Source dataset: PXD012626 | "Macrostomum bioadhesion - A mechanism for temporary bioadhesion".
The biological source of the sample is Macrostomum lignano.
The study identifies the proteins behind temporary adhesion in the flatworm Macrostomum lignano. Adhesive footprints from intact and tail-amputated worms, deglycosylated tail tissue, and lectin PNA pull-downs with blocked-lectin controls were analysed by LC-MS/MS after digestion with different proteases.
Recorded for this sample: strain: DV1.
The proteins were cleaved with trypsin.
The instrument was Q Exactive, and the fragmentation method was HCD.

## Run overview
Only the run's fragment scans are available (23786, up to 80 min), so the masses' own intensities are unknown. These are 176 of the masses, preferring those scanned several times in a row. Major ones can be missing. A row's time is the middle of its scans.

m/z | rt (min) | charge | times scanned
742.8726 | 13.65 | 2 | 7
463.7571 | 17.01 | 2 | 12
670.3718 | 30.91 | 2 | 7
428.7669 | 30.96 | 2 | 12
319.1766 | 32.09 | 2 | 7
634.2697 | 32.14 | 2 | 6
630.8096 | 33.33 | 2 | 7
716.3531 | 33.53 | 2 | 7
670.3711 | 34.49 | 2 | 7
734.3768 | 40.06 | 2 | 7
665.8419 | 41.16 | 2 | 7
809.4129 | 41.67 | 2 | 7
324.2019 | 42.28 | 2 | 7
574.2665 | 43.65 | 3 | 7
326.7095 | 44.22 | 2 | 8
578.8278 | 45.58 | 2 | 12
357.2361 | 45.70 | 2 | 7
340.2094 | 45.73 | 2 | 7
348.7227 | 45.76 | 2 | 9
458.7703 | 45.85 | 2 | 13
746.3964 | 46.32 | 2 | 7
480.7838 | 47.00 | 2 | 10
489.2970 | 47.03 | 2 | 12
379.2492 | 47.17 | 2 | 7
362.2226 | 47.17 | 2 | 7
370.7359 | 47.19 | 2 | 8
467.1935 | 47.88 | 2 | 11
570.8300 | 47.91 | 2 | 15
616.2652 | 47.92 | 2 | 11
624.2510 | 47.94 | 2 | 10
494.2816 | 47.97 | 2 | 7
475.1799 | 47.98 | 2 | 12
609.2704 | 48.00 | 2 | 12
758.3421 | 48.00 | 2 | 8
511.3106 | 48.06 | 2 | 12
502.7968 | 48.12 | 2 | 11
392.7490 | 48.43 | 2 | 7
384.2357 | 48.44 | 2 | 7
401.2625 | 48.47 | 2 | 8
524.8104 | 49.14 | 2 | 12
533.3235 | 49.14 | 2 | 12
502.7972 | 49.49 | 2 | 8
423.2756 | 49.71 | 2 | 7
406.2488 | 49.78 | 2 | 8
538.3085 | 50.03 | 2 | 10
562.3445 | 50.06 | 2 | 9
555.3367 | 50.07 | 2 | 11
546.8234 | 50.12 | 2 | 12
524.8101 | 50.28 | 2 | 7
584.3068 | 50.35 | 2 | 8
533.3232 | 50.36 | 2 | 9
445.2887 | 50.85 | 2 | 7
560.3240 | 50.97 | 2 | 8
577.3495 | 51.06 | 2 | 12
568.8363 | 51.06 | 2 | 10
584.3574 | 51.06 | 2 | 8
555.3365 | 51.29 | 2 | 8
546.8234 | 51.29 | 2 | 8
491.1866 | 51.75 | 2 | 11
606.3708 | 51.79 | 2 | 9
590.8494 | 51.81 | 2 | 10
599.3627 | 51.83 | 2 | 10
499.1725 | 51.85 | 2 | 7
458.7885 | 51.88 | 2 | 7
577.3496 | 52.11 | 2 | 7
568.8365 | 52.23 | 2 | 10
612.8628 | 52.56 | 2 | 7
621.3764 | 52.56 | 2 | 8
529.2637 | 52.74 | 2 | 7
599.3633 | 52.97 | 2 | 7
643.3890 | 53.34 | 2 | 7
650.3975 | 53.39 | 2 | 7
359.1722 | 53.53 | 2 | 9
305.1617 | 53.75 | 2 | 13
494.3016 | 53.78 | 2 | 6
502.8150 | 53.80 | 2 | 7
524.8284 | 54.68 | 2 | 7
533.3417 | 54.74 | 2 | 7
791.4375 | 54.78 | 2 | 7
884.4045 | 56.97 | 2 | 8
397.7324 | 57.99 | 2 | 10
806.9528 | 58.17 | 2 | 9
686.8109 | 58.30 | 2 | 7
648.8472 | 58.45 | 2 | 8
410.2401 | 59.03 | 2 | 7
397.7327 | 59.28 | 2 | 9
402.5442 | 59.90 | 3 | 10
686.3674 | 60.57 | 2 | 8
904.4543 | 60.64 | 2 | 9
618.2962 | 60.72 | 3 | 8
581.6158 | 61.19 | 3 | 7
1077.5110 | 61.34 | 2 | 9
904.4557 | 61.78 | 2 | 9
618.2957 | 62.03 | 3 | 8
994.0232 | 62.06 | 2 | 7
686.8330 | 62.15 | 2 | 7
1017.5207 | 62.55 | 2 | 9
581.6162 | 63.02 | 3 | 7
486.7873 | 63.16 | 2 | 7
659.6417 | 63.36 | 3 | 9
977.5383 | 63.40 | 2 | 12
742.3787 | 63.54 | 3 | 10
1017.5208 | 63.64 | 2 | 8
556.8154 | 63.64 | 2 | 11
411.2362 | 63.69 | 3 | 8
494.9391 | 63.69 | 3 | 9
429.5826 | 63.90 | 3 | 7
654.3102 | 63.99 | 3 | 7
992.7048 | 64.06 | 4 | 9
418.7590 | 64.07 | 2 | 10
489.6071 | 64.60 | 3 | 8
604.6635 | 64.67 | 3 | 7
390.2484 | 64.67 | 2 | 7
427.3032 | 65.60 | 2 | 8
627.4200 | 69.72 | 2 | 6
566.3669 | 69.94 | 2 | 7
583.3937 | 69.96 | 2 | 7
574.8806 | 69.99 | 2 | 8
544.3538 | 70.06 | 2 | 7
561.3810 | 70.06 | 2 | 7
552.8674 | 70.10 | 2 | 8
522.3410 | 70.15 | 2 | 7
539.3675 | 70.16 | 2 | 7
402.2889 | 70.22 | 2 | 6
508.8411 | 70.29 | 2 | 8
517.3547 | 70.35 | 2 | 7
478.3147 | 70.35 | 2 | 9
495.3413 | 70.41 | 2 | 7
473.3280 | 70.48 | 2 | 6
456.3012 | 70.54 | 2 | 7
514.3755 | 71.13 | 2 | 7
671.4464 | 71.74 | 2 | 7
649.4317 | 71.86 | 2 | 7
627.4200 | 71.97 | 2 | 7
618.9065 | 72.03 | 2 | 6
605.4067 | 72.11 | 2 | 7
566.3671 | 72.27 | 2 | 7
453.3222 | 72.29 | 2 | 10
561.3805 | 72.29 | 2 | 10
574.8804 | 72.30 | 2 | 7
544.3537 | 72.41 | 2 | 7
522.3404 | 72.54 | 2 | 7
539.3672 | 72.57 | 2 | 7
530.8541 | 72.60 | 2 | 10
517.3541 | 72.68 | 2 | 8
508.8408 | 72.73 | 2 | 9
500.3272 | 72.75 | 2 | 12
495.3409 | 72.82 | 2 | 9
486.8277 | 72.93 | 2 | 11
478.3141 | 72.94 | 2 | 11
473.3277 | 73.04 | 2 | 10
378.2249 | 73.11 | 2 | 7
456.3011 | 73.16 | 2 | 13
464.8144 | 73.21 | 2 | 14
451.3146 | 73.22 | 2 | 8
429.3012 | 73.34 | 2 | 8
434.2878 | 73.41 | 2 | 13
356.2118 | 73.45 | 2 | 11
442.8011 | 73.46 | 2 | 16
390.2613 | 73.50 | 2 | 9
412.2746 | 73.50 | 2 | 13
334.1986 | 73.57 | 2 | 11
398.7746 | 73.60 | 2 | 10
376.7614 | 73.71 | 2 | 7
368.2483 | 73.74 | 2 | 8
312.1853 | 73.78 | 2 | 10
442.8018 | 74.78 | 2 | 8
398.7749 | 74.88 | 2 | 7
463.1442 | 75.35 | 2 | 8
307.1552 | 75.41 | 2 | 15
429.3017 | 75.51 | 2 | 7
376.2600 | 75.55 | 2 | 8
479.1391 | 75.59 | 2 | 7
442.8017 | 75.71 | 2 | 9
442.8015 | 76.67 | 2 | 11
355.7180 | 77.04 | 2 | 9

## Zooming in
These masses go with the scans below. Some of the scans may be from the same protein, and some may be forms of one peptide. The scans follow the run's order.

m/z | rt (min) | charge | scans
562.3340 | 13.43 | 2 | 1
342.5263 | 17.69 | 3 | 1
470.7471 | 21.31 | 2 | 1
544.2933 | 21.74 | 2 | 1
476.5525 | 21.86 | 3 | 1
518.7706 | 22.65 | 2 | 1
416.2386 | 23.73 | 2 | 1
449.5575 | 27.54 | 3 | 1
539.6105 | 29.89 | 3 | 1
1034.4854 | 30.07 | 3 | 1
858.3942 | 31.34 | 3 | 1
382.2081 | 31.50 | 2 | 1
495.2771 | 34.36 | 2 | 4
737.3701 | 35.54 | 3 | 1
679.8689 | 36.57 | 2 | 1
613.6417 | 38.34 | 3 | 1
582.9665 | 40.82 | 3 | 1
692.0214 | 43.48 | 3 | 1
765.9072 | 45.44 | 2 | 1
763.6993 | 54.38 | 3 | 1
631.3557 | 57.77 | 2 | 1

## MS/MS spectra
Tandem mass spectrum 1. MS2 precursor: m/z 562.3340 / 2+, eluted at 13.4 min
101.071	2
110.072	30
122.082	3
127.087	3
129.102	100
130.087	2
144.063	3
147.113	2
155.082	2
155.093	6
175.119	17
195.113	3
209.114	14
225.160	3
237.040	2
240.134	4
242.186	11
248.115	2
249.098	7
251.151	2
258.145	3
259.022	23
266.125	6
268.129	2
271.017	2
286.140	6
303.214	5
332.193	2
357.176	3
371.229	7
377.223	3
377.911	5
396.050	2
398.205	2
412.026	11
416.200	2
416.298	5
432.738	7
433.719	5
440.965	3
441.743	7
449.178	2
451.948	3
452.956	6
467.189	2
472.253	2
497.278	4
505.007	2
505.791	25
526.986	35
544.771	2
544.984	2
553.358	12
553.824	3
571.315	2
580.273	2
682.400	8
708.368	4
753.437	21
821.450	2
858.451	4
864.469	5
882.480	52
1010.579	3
Top hit: LKEAEHIKR
Certainty: high, 99%
Protein: Coiled-coil domain-containing protein 151 (A0A1I8IHX6)
Peak labels:
110.072 → immonium H
175.119 → y1
225.160 → b2-NH3
240.134 → internal KE-H2O
242.186 → b2
251.151 → internal HI
258.145 → internal KE
303.214 → y2
371.229 → b3
377.223 → y6++
416.298 → y3
432.738 → y7-H2O++
441.743 → y7++
467.189 → internal EAEH
497.278 → y8-NH3++
505.791 → y8++
553.358 → y4
553.824 → parent-NH3++
571.315 → b5
682.400 → y5
708.368 → b6
753.437 → y6
821.450 → b7
864.469 → y7-H2O
882.480 → y7
1010.579 → y8

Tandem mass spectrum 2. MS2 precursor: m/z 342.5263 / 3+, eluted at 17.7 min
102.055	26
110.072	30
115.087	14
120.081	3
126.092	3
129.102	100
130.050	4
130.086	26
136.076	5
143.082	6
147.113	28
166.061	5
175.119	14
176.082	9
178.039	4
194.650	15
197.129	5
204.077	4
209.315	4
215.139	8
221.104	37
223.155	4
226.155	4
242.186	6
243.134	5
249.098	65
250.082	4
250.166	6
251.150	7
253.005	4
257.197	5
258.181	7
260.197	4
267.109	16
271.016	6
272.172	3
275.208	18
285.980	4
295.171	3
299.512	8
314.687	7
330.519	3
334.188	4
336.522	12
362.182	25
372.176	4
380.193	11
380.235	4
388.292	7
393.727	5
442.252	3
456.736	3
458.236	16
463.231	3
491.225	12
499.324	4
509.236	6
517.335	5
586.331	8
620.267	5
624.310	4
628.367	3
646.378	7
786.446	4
Top hit: EHLEELKK
Certainty: high, 99%
Protein: Coiled-coil domain-containing protein 151 (A0A1I8IHX6)
Peak labels:
102.055 → a1
110.072 → immonium H
129.102 → y1-H2O
130.086 → y1-NH3
147.113 → y1
194.650 → y3++
215.139 → internal LE-CO
223.155 → internal HL-CO
242.186 → internal LK
243.134 → internal LE
249.098 → b2-H2O
250.166 → y4-H2O++
251.150 → internal HL
257.197 → y2-H2O
258.181 → y2-NH3
267.109 → b2
275.208 → y2
299.512 → y7+++
314.687 → y5-H2O++
336.522 → parent-H2O+++
362.182 → b3-H2O
372.176 → internal LEE
380.193 → b3
380.235 → y6++
388.292 → y3
491.225 → b4-H2O
499.324 → y4-H2O
509.236 → b4
517.335 → y4
620.267 → b5-H2O
628.367 → y5-H2O
646.378 → y5

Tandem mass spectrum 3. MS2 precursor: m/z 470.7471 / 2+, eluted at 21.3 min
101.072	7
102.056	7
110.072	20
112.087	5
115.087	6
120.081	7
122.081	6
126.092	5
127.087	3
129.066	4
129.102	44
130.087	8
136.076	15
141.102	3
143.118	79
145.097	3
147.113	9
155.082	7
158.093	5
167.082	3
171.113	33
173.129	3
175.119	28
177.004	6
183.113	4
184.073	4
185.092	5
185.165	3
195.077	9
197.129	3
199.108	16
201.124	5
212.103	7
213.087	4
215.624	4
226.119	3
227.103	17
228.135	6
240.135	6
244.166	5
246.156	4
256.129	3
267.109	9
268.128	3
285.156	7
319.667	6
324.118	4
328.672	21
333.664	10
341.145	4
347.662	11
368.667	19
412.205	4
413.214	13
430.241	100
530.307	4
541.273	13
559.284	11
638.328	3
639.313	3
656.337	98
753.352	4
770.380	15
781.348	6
Top hit: GLNPEPSAR
Certainty: high, 99%
Protein: beta-N-acetylhexosaminidase (BOX15_Mlig004493g3, A0A267FJU7)
Peak labels:
102.056 → immonium E
112.087 → immonium R-NH3
143.118 → a2
158.093 → y1-NH3
167.082 → internal PS-H2O
171.113 → b2
175.119 → y1
185.092 → internal PS
199.108 → internal PE-CO
212.103 → internal NP
215.624 → y4++
227.103 → internal PE
228.135 → internal LN
246.156 → y2
256.129 → internal PSA
268.128 → b3-NH3
285.156 → b3
319.667 → y6-H2O++
328.672 → y6++
341.145 → internal NPE
413.214 → y4-NH3
430.241 → y4
541.273 → y5-H2O
559.284 → y5
638.328 → y6-H2O
639.313 → y6-NH3
656.337 → y6
753.352 → y7-NH3
770.380 → y7

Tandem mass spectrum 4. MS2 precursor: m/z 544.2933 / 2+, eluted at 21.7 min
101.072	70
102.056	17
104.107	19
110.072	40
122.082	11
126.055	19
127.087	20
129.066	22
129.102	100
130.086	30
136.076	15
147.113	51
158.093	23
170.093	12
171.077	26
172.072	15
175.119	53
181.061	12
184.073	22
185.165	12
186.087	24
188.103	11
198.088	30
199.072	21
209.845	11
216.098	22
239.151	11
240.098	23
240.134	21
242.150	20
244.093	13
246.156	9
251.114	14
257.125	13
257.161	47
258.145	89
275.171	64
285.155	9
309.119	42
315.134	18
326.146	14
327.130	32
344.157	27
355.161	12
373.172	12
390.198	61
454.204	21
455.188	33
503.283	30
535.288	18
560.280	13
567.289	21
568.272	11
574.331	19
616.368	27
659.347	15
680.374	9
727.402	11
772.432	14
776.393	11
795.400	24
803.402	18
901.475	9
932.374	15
Top hit: QSQQLIDQK
Certainty: high, 99%
Protein: Coiled-coil domain-containing protein 151 (A0A1I8IHX6)
Peak labels:
101.072 → a1
129.102 → y1-H2O
130.086 → y1-NH3
147.113 → y1
188.103 → a2
198.088 → b2-H2O
199.072 → b2-NH3
216.098 → b2
242.150 → internal QL
244.093 → internal DQ
257.125 → internal QQ
257.161 → y2-H2O
258.145 → y2-NH3
275.171 → y2
326.146 → b3-H2O
327.130 → b3-NH3
344.157 → b3
373.172 → y3-NH3
390.198 → y3
454.204 → b4-H2O
455.188 → b4-NH3
503.283 → y4
535.288 → parent-H2O++
567.289 → b5-H2O
568.272 → b5-NH3
616.368 → y5
680.374 → b6-H2O
727.402 → y6-NH3
795.400 → b7-H2O

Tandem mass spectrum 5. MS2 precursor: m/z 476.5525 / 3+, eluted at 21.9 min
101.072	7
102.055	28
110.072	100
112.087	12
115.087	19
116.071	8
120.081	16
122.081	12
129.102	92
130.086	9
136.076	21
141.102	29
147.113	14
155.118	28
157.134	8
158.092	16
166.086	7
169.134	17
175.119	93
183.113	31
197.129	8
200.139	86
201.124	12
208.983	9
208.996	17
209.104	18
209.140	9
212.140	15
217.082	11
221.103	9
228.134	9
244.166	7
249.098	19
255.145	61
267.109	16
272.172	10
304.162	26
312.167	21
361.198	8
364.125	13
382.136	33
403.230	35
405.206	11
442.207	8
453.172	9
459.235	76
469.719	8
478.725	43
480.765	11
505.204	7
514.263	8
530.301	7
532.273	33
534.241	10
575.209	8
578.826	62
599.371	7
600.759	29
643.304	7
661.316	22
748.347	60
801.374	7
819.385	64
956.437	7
Top hit: NIDEHASEEVER
Certainty: high, 99%
Protein: Ras-related protein Rab-13 (BOX15_Mlig020763g1, A0A267GBT0)
Peak labels:
102.055 → immonium E
110.072 → immonium H
112.087 → immonium R-NH3
158.092 → y1-NH3
175.119 → y1
200.139 → a2
209.104 → internal HA
217.082 → internal SE
228.134 → b2
249.098 → internal EH-H2O
267.109 → internal EH
304.162 → y2
364.125 → internal DEH-H2O
382.136 → internal DEH
403.230 → y3
453.172 → internal DEHA
469.719 → y8-H2O++
478.725 → y8++
514.263 → y4-H2O
532.273 → y4
534.241 → y9-H2O++
600.759 → y10++
643.304 → y5-H2O
661.316 → y5
748.347 → y6
801.374 → y7-H2O
819.385 → y7
956.437 → y8

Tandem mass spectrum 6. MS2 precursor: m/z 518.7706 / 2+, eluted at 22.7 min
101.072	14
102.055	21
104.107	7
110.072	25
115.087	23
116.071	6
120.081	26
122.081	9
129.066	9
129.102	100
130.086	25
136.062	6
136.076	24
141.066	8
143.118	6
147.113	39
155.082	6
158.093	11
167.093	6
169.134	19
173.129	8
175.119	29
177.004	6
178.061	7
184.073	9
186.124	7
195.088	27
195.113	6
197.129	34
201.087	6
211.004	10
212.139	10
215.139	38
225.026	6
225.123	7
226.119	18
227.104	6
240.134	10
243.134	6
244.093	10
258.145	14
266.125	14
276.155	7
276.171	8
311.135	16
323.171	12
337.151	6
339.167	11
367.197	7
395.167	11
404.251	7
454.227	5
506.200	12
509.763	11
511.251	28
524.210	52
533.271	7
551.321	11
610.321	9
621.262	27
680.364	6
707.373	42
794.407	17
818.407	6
Top hit: ELNEFKEK
Certainty: fairly high, 95%
Protein: Prefoldin subunit 2 (BOX15_Mlig000929g2, A0A267GCQ8)
Peak labels:
102.055 → a1
120.081 → immonium F
129.102 → y1-H2O
130.086 → y1-NH3
147.113 → y1
215.139 → a2
225.123 → b2-H2O
243.134 → b2
258.145 → y2-H2O
276.155 → y2
339.167 → b3-H2O
404.251 → y3
509.763 → parent-H2O++
551.321 → y4
680.364 → y5
794.407 → y6

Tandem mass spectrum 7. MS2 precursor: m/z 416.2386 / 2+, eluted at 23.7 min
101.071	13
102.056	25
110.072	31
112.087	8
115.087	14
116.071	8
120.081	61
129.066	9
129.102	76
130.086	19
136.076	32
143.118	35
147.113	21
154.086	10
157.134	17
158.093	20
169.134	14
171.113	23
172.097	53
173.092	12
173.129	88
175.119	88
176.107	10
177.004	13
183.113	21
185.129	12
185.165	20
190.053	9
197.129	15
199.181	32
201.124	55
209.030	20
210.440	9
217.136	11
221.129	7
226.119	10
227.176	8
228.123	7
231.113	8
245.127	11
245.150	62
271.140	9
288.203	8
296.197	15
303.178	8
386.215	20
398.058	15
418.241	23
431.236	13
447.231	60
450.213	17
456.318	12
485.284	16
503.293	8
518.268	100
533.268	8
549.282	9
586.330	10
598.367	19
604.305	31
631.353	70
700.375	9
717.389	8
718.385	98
Top hit: ISLAGQSR
Certainty: high, 99%
Protein: Coiled-coil domain-containing protein 151 (A0A1I8IHX6)
Peak labels:
101.071 → immonium Q
112.087 → immonium R-NH3
158.093 → y1-NH3
173.129 → a2
175.119 → y1
183.113 → b2-H2O
201.124 → b2
245.127 → y2-NH3
296.197 → b3-H2O
447.231 → y4
518.268 → y5
631.353 → y6
700.375 → y7-H2O
718.385 → y7

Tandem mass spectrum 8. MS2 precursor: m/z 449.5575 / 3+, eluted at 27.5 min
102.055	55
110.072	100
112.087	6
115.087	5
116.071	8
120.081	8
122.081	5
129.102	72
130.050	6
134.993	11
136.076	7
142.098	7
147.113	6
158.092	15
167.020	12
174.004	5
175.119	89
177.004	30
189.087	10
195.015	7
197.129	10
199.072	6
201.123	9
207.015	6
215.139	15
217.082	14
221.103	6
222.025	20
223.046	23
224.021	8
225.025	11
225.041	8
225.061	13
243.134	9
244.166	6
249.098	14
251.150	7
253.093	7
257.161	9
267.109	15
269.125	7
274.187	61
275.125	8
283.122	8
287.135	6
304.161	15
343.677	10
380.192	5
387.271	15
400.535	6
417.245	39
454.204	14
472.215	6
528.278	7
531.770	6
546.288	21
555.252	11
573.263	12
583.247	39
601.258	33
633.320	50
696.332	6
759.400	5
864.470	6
Top hit: EGREEISELER
Certainty: high, 99%
Protein: Coiled-coil domain-containing protein 151 (A0A1I8IHX6)
Peak labels:
102.055 → a1
112.087 → immonium R-NH3
158.092 → y1-NH3
175.119 → y1
287.135 → y2-NH3
304.161 → y2
417.245 → y3
454.204 → b4-H2O
472.215 → b4
528.278 → y4-H2O
546.288 → y4
573.263 → a5
583.247 → b5-H2O
601.258 → b5
633.320 → y5
696.332 → b6-H2O

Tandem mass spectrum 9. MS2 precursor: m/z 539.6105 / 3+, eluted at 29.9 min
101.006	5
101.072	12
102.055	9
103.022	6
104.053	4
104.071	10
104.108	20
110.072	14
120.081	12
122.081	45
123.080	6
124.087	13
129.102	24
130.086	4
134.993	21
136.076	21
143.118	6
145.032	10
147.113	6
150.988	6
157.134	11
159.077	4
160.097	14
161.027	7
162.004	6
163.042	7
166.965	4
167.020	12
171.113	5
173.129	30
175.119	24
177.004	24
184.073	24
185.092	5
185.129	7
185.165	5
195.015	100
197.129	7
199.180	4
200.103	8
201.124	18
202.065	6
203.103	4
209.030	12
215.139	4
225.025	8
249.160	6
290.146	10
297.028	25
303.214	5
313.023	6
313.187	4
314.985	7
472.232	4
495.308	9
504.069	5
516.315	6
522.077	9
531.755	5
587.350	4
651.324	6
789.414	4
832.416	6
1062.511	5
Top hit: IAQLETEGLEKDDR
Certainty: fairly high, 90%
Protein: Uncharacterized protein (BOX15_Mlig027825g1, A0A267DYJ4)
Peak labels:
101.072 → immonium Q
102.055 → immonium E
157.134 → a2
175.119 → y1
185.129 → b2
290.146 → y2
313.187 → b3
472.232 → y8-H2O++
531.755 → y9++
832.416 → y7
1062.511 → y9

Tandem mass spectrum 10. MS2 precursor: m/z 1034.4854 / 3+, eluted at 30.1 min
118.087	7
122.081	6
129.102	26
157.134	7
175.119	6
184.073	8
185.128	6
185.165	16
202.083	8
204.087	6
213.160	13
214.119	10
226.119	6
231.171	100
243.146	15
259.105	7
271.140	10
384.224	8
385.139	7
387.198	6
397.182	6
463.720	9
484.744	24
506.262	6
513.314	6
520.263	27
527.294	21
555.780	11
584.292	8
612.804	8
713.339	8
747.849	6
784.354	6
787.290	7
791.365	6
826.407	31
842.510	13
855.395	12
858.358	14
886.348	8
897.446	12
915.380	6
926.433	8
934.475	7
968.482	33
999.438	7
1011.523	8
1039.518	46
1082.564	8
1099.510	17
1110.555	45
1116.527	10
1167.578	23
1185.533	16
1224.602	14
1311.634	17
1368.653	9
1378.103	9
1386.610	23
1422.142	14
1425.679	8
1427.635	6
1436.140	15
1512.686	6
Top hit: LAGERPSDAAAAGGSGGSSGSNKPDGDSGSGGGVLV
Certainty: high, 99%
Protein: Prefoldin subunit 2 (BOX15_Mlig000929g2, A0A267GCQ8)
Peak labels:
118.087 → y1
157.134 → a2
184.073 → internal SN-H2O
185.128 → b2
202.083 → internal SN
213.160 → y2-H2O
214.119 → internal AAA
231.171 → y2
243.146 → internal NK
259.105 → internal GSN
271.140 → internal AAAG
385.139 → internal PDGD
387.198 → internal GSNK
484.744 → b10++
520.263 → b11++
527.294 → b5
555.780 → b12++
584.292 → b13++
612.804 → b14++
713.339 → b17++
747.849 → b18-H2O++
791.365 → b19-H2O++
826.407 → b8
897.446 → b9
968.482 → b10
1011.523 → a11
1039.518 → b11
1082.564 → a12
1099.510 → b25++
1110.555 → b12
1116.527 → y13
1167.578 → b13
1185.533 → b27++
1224.602 → b14
1311.634 → b15
1368.653 → b16
1378.103 → b33-NH3++
1386.610 → b33++
1422.142 → y33-NH3++
1425.679 → b17
1427.635 → b34-NH3++
1436.140 → b34++

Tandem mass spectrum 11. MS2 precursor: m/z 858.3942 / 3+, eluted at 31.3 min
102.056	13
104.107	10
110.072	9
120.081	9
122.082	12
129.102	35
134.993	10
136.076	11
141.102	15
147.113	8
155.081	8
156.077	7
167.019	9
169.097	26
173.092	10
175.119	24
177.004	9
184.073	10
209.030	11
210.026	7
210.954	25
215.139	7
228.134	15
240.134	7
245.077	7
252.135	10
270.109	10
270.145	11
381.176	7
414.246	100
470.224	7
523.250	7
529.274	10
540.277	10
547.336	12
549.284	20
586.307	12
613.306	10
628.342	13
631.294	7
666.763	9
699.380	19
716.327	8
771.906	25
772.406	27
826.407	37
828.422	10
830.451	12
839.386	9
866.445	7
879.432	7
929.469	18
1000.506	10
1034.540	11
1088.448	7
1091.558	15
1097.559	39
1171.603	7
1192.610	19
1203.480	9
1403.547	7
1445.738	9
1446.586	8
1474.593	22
Top hit: none found

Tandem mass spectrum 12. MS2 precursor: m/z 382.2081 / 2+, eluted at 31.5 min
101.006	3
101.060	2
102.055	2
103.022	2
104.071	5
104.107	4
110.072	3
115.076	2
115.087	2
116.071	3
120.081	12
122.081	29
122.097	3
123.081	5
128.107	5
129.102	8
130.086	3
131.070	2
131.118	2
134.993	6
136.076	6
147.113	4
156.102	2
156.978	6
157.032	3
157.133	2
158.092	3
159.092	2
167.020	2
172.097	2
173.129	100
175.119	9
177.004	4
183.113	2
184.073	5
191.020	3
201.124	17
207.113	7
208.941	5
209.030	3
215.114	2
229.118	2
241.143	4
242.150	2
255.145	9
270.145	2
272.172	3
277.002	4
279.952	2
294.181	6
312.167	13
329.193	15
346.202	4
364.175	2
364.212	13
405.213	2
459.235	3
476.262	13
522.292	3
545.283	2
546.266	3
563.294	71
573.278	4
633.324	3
Top hit: SLSFGPR
Certainty: high, 99%
Protein: beta-N-acetylhexosaminidase (BOX15_Mlig004493g3, A0A267FJU7)
Peak labels:
120.081 → immonium F
158.092 → y1-NH3
173.129 → a2
175.119 → y1
183.113 → b2-H2O
201.124 → b2
255.145 → y2-NH3
270.145 → b3-H2O
272.172 → y2
312.167 → y3-NH3
329.193 → y3
405.213 → internal LSFG
459.235 → y4-NH3
476.262 → y4
545.283 → y5-H2O
546.266 → y5-NH3
563.294 → y5

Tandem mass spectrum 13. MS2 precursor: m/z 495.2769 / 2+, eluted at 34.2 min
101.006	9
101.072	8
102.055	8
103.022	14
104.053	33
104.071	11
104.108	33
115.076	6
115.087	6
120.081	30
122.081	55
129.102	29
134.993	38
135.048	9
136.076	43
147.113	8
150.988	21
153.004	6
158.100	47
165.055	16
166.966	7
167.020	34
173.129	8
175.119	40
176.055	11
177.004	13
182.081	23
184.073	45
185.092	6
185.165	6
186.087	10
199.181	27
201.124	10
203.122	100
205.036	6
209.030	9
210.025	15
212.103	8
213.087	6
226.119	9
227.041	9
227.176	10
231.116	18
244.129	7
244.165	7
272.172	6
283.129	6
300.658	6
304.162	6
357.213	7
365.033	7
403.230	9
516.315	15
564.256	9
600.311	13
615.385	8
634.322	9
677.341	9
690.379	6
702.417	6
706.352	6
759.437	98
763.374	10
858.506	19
Top hit: MVGSVLVER
Certainty: high, 99%
Protein: Prefoldin subunit 2 (BOX15_Mlig000929g2, A0A267GCQ8)
Peak labels:
102.055 → immonium E
104.053 → immonium M
175.119 → y1
203.122 → a2
226.119 → internal VGS-H2O
231.116 → b2
244.129 → internal VGS
304.162 → y2
357.213 → internal GSVL
403.230 → y3
516.315 → y4
615.385 → y5
702.417 → y6
759.437 → y7
858.506 → y8

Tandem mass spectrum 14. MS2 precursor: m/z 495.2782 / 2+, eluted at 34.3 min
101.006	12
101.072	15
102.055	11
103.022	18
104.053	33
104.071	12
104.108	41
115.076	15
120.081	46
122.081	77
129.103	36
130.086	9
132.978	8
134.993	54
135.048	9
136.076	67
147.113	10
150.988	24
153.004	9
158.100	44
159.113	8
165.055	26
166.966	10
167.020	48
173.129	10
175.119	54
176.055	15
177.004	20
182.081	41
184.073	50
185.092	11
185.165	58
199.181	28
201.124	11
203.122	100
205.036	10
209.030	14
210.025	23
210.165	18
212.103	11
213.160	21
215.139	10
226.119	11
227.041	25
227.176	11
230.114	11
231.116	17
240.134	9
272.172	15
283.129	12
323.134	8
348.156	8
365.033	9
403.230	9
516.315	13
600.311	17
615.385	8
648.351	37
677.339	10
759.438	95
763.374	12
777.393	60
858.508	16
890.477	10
The same precursor as scan 13 and at about the same time. The peaks in common include scan 13's b2, y1, y3, y4, y5, y7 and y8.
Top hit: MVGSVLVER
Certainty: high, 99%
Protein: Prefoldin subunit 2 (BOX15_Mlig000929g2, A0A267GCQ8)
Peak labels:
102.055 → immonium E
104.053 → immonium M
175.119 → y1
203.122 → a2
231.116 → b2
403.230 → y3
516.315 → y4
615.385 → y5
759.438 → y7
858.508 → y8

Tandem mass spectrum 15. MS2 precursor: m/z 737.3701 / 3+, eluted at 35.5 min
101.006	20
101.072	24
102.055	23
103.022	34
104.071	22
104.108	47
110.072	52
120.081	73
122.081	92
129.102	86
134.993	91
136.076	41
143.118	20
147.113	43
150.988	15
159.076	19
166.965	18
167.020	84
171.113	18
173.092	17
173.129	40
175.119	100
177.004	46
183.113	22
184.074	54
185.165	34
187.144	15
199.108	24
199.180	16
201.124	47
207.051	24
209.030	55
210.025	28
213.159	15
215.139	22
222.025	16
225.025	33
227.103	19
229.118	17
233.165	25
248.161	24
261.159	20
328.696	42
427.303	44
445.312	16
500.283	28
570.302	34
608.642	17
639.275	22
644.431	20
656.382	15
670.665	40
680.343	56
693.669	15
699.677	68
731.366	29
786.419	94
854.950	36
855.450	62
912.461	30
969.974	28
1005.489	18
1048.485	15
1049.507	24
Top hit: LSADDHVINQAFQDRPVER
Certainty: high, 99%
Protein: Coiled-coil domain-containing protein 151 (A0A1I8IHX6)
Peak labels:
101.072 → immonium Q
102.055 → immonium E
110.072 → immonium H
120.081 → immonium F
173.129 → a2
175.119 → y1
183.113 → b2-H2O
201.124 → b2
328.696 → y5++
500.283 → y4
639.275 → b6
656.382 → y5
670.665 → y17+++
680.343 → y11++
699.677 → y18+++
731.366 → parent-H2O+++
786.419 → y13++
854.950 → y14++
855.450 → y14++ M+1
912.461 → y15++
969.974 → y16++
1005.489 → y17++

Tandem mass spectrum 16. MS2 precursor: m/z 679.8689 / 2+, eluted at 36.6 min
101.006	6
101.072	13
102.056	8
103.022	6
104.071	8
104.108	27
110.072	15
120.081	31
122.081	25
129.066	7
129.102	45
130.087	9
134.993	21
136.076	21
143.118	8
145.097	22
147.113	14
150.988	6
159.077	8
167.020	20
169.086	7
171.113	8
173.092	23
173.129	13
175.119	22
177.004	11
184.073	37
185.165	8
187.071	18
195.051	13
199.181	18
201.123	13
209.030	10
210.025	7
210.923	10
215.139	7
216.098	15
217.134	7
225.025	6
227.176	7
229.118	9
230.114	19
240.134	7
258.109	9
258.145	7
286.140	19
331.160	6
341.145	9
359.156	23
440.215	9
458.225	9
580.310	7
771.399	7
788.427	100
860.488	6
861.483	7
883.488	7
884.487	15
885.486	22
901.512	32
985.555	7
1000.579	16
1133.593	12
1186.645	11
Top hit: TAGEVLPTLSTNR
Certainty: high, 99%
Protein: Prefoldin subunit 2 (BOX15_Mlig000929g2, A0A267GCQ8)
Peak labels:
102.056 → immonium E
145.097 → a2
173.092 → b2
175.119 → y1
230.114 → b3
258.109 → internal AGE
286.140 → internal GEV
331.160 → a4
341.145 → b4-H2O
359.156 → b4
440.215 → b5-H2O
458.225 → b5
771.399 → y7-NH3
788.427 → y7
884.487 → y8-NH3
901.512 → y8
1000.579 → y9
1186.645 → y11

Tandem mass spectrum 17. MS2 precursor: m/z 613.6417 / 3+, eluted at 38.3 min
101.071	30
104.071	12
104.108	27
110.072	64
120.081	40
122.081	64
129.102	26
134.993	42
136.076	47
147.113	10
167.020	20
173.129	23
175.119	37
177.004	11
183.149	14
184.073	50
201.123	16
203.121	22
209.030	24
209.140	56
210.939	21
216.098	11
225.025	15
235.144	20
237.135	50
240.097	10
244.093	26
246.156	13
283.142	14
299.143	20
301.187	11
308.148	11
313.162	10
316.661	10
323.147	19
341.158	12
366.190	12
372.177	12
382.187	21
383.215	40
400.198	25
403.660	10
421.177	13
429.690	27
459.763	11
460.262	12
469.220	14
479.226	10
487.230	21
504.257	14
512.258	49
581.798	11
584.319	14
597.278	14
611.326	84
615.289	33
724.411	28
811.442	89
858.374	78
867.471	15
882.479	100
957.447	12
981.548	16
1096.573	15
Top hit: HVYSQQDVASIVEHAR
Certainty: high, 99%
Protein: beta-N-acetylhexosaminidase (BOX15_Mlig004493g3, A0A267FJU7)
Peak labels:
101.071 → immonium Q
110.072 → immonium H
136.076 → immonium Y
173.129 → internal SI-CO
175.119 → y1
201.123 → internal SI
209.140 → a2
216.098 → internal SQ
237.135 → b2
244.093 → internal QD
246.156 → y2
299.143 → b5-H2O++
308.148 → b5++
366.190 → y3-NH3
372.177 → b6++
382.187 → b3-H2O
383.215 → y3
400.198 → b3
421.177 → b7-NH3++
429.690 → b7++
469.220 → b4-H2O
479.226 → b8++
487.230 → b4
512.258 → y4
597.278 → b5-H2O
611.326 → y5
615.289 → b5
724.411 → y6
811.442 → y7
858.374 → b7
882.479 → y8
957.447 → b8
981.548 → y9
1096.573 → y10

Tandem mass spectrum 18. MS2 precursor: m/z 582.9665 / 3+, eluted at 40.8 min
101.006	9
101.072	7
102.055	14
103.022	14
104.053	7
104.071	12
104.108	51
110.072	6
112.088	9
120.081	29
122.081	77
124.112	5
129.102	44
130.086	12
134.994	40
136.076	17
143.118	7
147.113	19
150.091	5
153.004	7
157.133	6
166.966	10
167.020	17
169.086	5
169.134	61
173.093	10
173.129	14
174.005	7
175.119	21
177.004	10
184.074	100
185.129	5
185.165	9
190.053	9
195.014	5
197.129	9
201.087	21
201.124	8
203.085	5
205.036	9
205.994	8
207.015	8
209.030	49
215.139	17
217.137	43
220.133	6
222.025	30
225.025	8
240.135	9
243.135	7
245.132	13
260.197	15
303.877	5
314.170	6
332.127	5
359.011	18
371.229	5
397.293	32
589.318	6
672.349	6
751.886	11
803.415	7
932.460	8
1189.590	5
Top hit: LMAELEKEDVEAELK
Certainty: fairly high, 90%
Protein: Coiled-coil domain-containing protein 151 (A0A1I8IHX6)
Peak labels:
102.055 → immonium E
104.053 → immonium M
129.102 → y1-H2O
130.086 → y1-NH3
147.113 → y1
217.137 → a2
245.132 → b2
260.197 → y2
371.229 → y3-H2O
589.318 → y5
751.886 → y13++
803.415 → y7
932.460 → y8
1189.590 → y10

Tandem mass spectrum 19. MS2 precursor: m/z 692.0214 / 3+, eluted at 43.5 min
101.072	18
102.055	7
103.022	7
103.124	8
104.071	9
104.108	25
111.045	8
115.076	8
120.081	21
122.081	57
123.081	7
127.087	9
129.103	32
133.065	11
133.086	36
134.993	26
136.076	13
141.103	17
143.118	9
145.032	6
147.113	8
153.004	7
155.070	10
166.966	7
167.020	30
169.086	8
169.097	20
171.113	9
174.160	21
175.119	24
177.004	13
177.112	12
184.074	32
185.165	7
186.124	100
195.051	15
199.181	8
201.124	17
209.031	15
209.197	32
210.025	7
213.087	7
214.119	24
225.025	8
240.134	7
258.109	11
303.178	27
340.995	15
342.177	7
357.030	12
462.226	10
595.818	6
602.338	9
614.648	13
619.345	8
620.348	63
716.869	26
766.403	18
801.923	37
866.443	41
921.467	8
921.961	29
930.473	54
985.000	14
Top hit: NVQEAVNQFNVLREEQR with an M+1 precursor
Certainty: high, 99%
Protein: Prefoldin subunit 2 (BOX15_Mlig000929g2, A0A267GCQ8)
Peak labels:
101.072 → immonium Q
102.055 → immonium E
120.081 → immonium F
175.119 → y1
186.124 → a2
214.119 → b2
303.178 → y2
342.177 → b3
595.818 → y9++
716.869 → y11++
766.403 → y12++
801.923 → y13++
866.443 → y14++
921.467 → y15-H2O++
921.961 → y15-NH3++
930.473 → y15++

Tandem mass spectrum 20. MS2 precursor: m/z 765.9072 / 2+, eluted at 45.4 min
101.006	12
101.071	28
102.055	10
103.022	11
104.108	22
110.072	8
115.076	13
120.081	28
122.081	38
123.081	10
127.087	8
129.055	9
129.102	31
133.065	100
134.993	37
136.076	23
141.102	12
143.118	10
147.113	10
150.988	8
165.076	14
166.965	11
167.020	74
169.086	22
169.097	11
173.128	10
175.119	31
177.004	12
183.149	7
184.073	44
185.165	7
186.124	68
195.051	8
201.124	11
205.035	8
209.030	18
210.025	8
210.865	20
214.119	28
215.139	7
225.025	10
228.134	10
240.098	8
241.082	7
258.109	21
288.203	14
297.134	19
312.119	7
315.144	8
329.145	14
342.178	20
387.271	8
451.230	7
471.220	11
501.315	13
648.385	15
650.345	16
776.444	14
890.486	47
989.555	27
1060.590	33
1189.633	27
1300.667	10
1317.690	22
Top hit: NVQEAVNQFNVLR
Certainty: high, 99%
Protein: Prefoldin subunit 2 (BOX15_Mlig000929g2, A0A267GCQ8)
Peak labels:
101.071 → immonium Q
102.055 → immonium E
120.081 → immonium F
175.119 → y1
186.124 → a2
214.119 → b2
288.203 → y2
329.145 → internal QEA
342.178 → b3
387.271 → y3
471.220 → b4
501.315 → y4
648.385 → y5
650.345 → y11-H2O++
776.444 → y6
890.486 → y7
989.555 → y8
1060.590 → y9
1189.633 → y10
1300.667 → y11-NH3
1317.690 → y11

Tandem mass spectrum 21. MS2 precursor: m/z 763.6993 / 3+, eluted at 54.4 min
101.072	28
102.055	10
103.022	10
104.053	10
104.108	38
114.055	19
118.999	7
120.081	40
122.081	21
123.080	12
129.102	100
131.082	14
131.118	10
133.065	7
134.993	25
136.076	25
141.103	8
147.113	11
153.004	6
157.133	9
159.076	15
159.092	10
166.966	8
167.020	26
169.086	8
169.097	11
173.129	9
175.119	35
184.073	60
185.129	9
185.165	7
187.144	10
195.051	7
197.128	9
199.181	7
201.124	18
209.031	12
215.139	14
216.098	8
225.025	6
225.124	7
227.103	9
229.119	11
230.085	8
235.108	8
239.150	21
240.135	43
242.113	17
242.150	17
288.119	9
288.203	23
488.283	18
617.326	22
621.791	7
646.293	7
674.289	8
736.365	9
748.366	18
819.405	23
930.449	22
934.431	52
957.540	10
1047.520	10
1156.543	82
Top hit: LQEDHLSFGNTLDAMEAEIR
Certainty: high, 99%
Protein: Coiled-coil domain-containing protein 151 (A0A1I8IHX6)
Peak labels:
101.072 → immonium Q
102.055 → immonium E
104.053 → immonium M
120.081 → immonium F
175.119 → y1
225.124 → b2-NH3
242.150 → b2
288.203 → y2
488.283 → y4
617.326 → y5
621.791 → b11++
736.365 → b6
748.366 → y6
819.405 → y7
934.431 → y8
1047.520 → y9

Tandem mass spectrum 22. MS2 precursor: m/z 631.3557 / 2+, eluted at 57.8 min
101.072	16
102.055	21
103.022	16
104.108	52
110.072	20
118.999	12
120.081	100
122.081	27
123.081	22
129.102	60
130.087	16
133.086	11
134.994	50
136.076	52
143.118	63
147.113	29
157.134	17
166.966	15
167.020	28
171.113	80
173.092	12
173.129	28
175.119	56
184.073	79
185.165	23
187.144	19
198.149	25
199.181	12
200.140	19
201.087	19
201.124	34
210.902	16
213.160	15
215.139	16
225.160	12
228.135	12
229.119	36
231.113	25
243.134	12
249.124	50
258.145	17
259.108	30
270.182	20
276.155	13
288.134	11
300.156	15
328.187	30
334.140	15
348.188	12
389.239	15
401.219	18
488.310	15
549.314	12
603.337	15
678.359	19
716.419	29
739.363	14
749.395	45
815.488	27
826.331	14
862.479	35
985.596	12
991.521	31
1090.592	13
Top hit: EFGLVIDVLEK
Certainty: high, 99%
Protein: Prefoldin subunit 2 (BOX15_Mlig000929g2, A0A267GCQ8)
Peak labels:
102.055 → a1
120.081 → immonium F
129.102 → y1-H2O
130.087 → y1-NH3
147.113 → y1
249.124 → a2
258.145 → y2-H2O
259.108 → b2-H2O
276.155 → y2
328.187 → internal VID
334.140 → b3
389.239 → y3
488.310 → y4
603.337 → y5
716.419 → y6
815.488 → y7
985.596 → y9
Probably co-isolated: VAVEIAEQFVR/2 at m/z 630.85, with b2 171.113, y1 175.119, b3 270.182, y4 549.314, y5 678.359, y6 749.395, y7 862.479, y8 991.521, y9 1090.592

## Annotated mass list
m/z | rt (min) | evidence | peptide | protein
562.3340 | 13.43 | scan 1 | LKEAEHIKR | Coiled-coil domain-containing protein 151 (A0A1I8IHX6)
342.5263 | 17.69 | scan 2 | EHLEELKK | Coiled-coil domain-containing protein 151 (A0A1I8IHX6)
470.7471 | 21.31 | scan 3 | GLNPEPSAR | beta-N-acetylhexosaminidase (A0A267FJU7)
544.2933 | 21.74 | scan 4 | QSQQLIDQK | Coiled-coil domain-containing protein 151 (A0A1I8IHX6)
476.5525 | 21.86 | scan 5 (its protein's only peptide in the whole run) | NIDEHASEEVER | Ras-related protein Rab-13 (A0A267GBT0) (rests on one peptide)
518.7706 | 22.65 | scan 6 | ELNEFKEK | Prefoldin subunit 2 (A0A267GCQ8)
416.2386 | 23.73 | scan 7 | ISLAGQSR | Coiled-coil domain-containing protein 151 (A0A1I8IHX6)
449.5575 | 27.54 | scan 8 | EGREEISELER | Coiled-coil domain-containing protein 151 (A0A1I8IHX6)
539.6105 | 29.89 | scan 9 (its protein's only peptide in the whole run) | IAQLETEGLEKDDR | Uncharacterized protein (A0A267DYJ4) (rests on one peptide)
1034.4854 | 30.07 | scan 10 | LAGERPSDAAAAGGSGGSSGSNKPDGDSGSGGGVLV | Prefoldin subunit 2 (A0A267GCQ8)
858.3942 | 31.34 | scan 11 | unassigned | -
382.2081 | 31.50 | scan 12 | SLSFGPR | beta-N-acetylhexosaminidase (A0A267FJU7)
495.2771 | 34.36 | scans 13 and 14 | MVGSVLVER | Prefoldin subunit 2 (A0A267GCQ8)
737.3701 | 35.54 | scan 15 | LSADDHVINQAFQDRPVER | Coiled-coil domain-containing protein 151 (A0A1I8IHX6)
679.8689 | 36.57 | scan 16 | TAGEVLPTLSTNR | Prefoldin subunit 2 (A0A267GCQ8)
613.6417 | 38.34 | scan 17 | HVYSQQDVASIVEHAR | beta-N-acetylhexosaminidase (A0A267FJU7)
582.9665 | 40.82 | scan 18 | LMAELEKEDVEAELK | Coiled-coil domain-containing protein 151 (A0A1I8IHX6)
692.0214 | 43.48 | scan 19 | NVQEAVNQFNVLREEQR with an M+1 precursor | Prefoldin subunit 2 (A0A267GCQ8)
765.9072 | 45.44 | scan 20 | NVQEAVNQFNVLR | Prefoldin subunit 2 (A0A267GCQ8)
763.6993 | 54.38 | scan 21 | LQEDHLSFGNTLDAMEAEIR | Coiled-coil domain-containing protein 151 (A0A1I8IHX6)
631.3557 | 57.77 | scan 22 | EFGLVIDVLEK | Prefoldin subunit 2 (A0A267GCQ8)

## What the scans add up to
- Scans 1, 2, 4, 7, 8, 15, 18 and 21: 8 peptides of Coiled-coil domain-containing protein 151 (A0A1I8IHX6). These scans cover residues 60-78, 163-171, 180-210, 325-332, 449-463, 485-492 and 518-526 of its 539 residues.
- Scans 3, 12 and 17: 3 peptides of beta-N-acetylhexosaminidase (BOX15_Mlig004493g3, A0A267FJU7). These scans cover residues 36-42, 269-284 and 545-553 of its 561 residues.
- Scans 6, 10, 13, 14, 16, 19, 20 and 22: 7 peptides of Prefoldin subunit 2 (BOX15_Mlig000929g2, A0A267GCQ8). These scans cover residues 31-47, 62-72, 82-103, 123-130 and 135-170 of its 171 residues.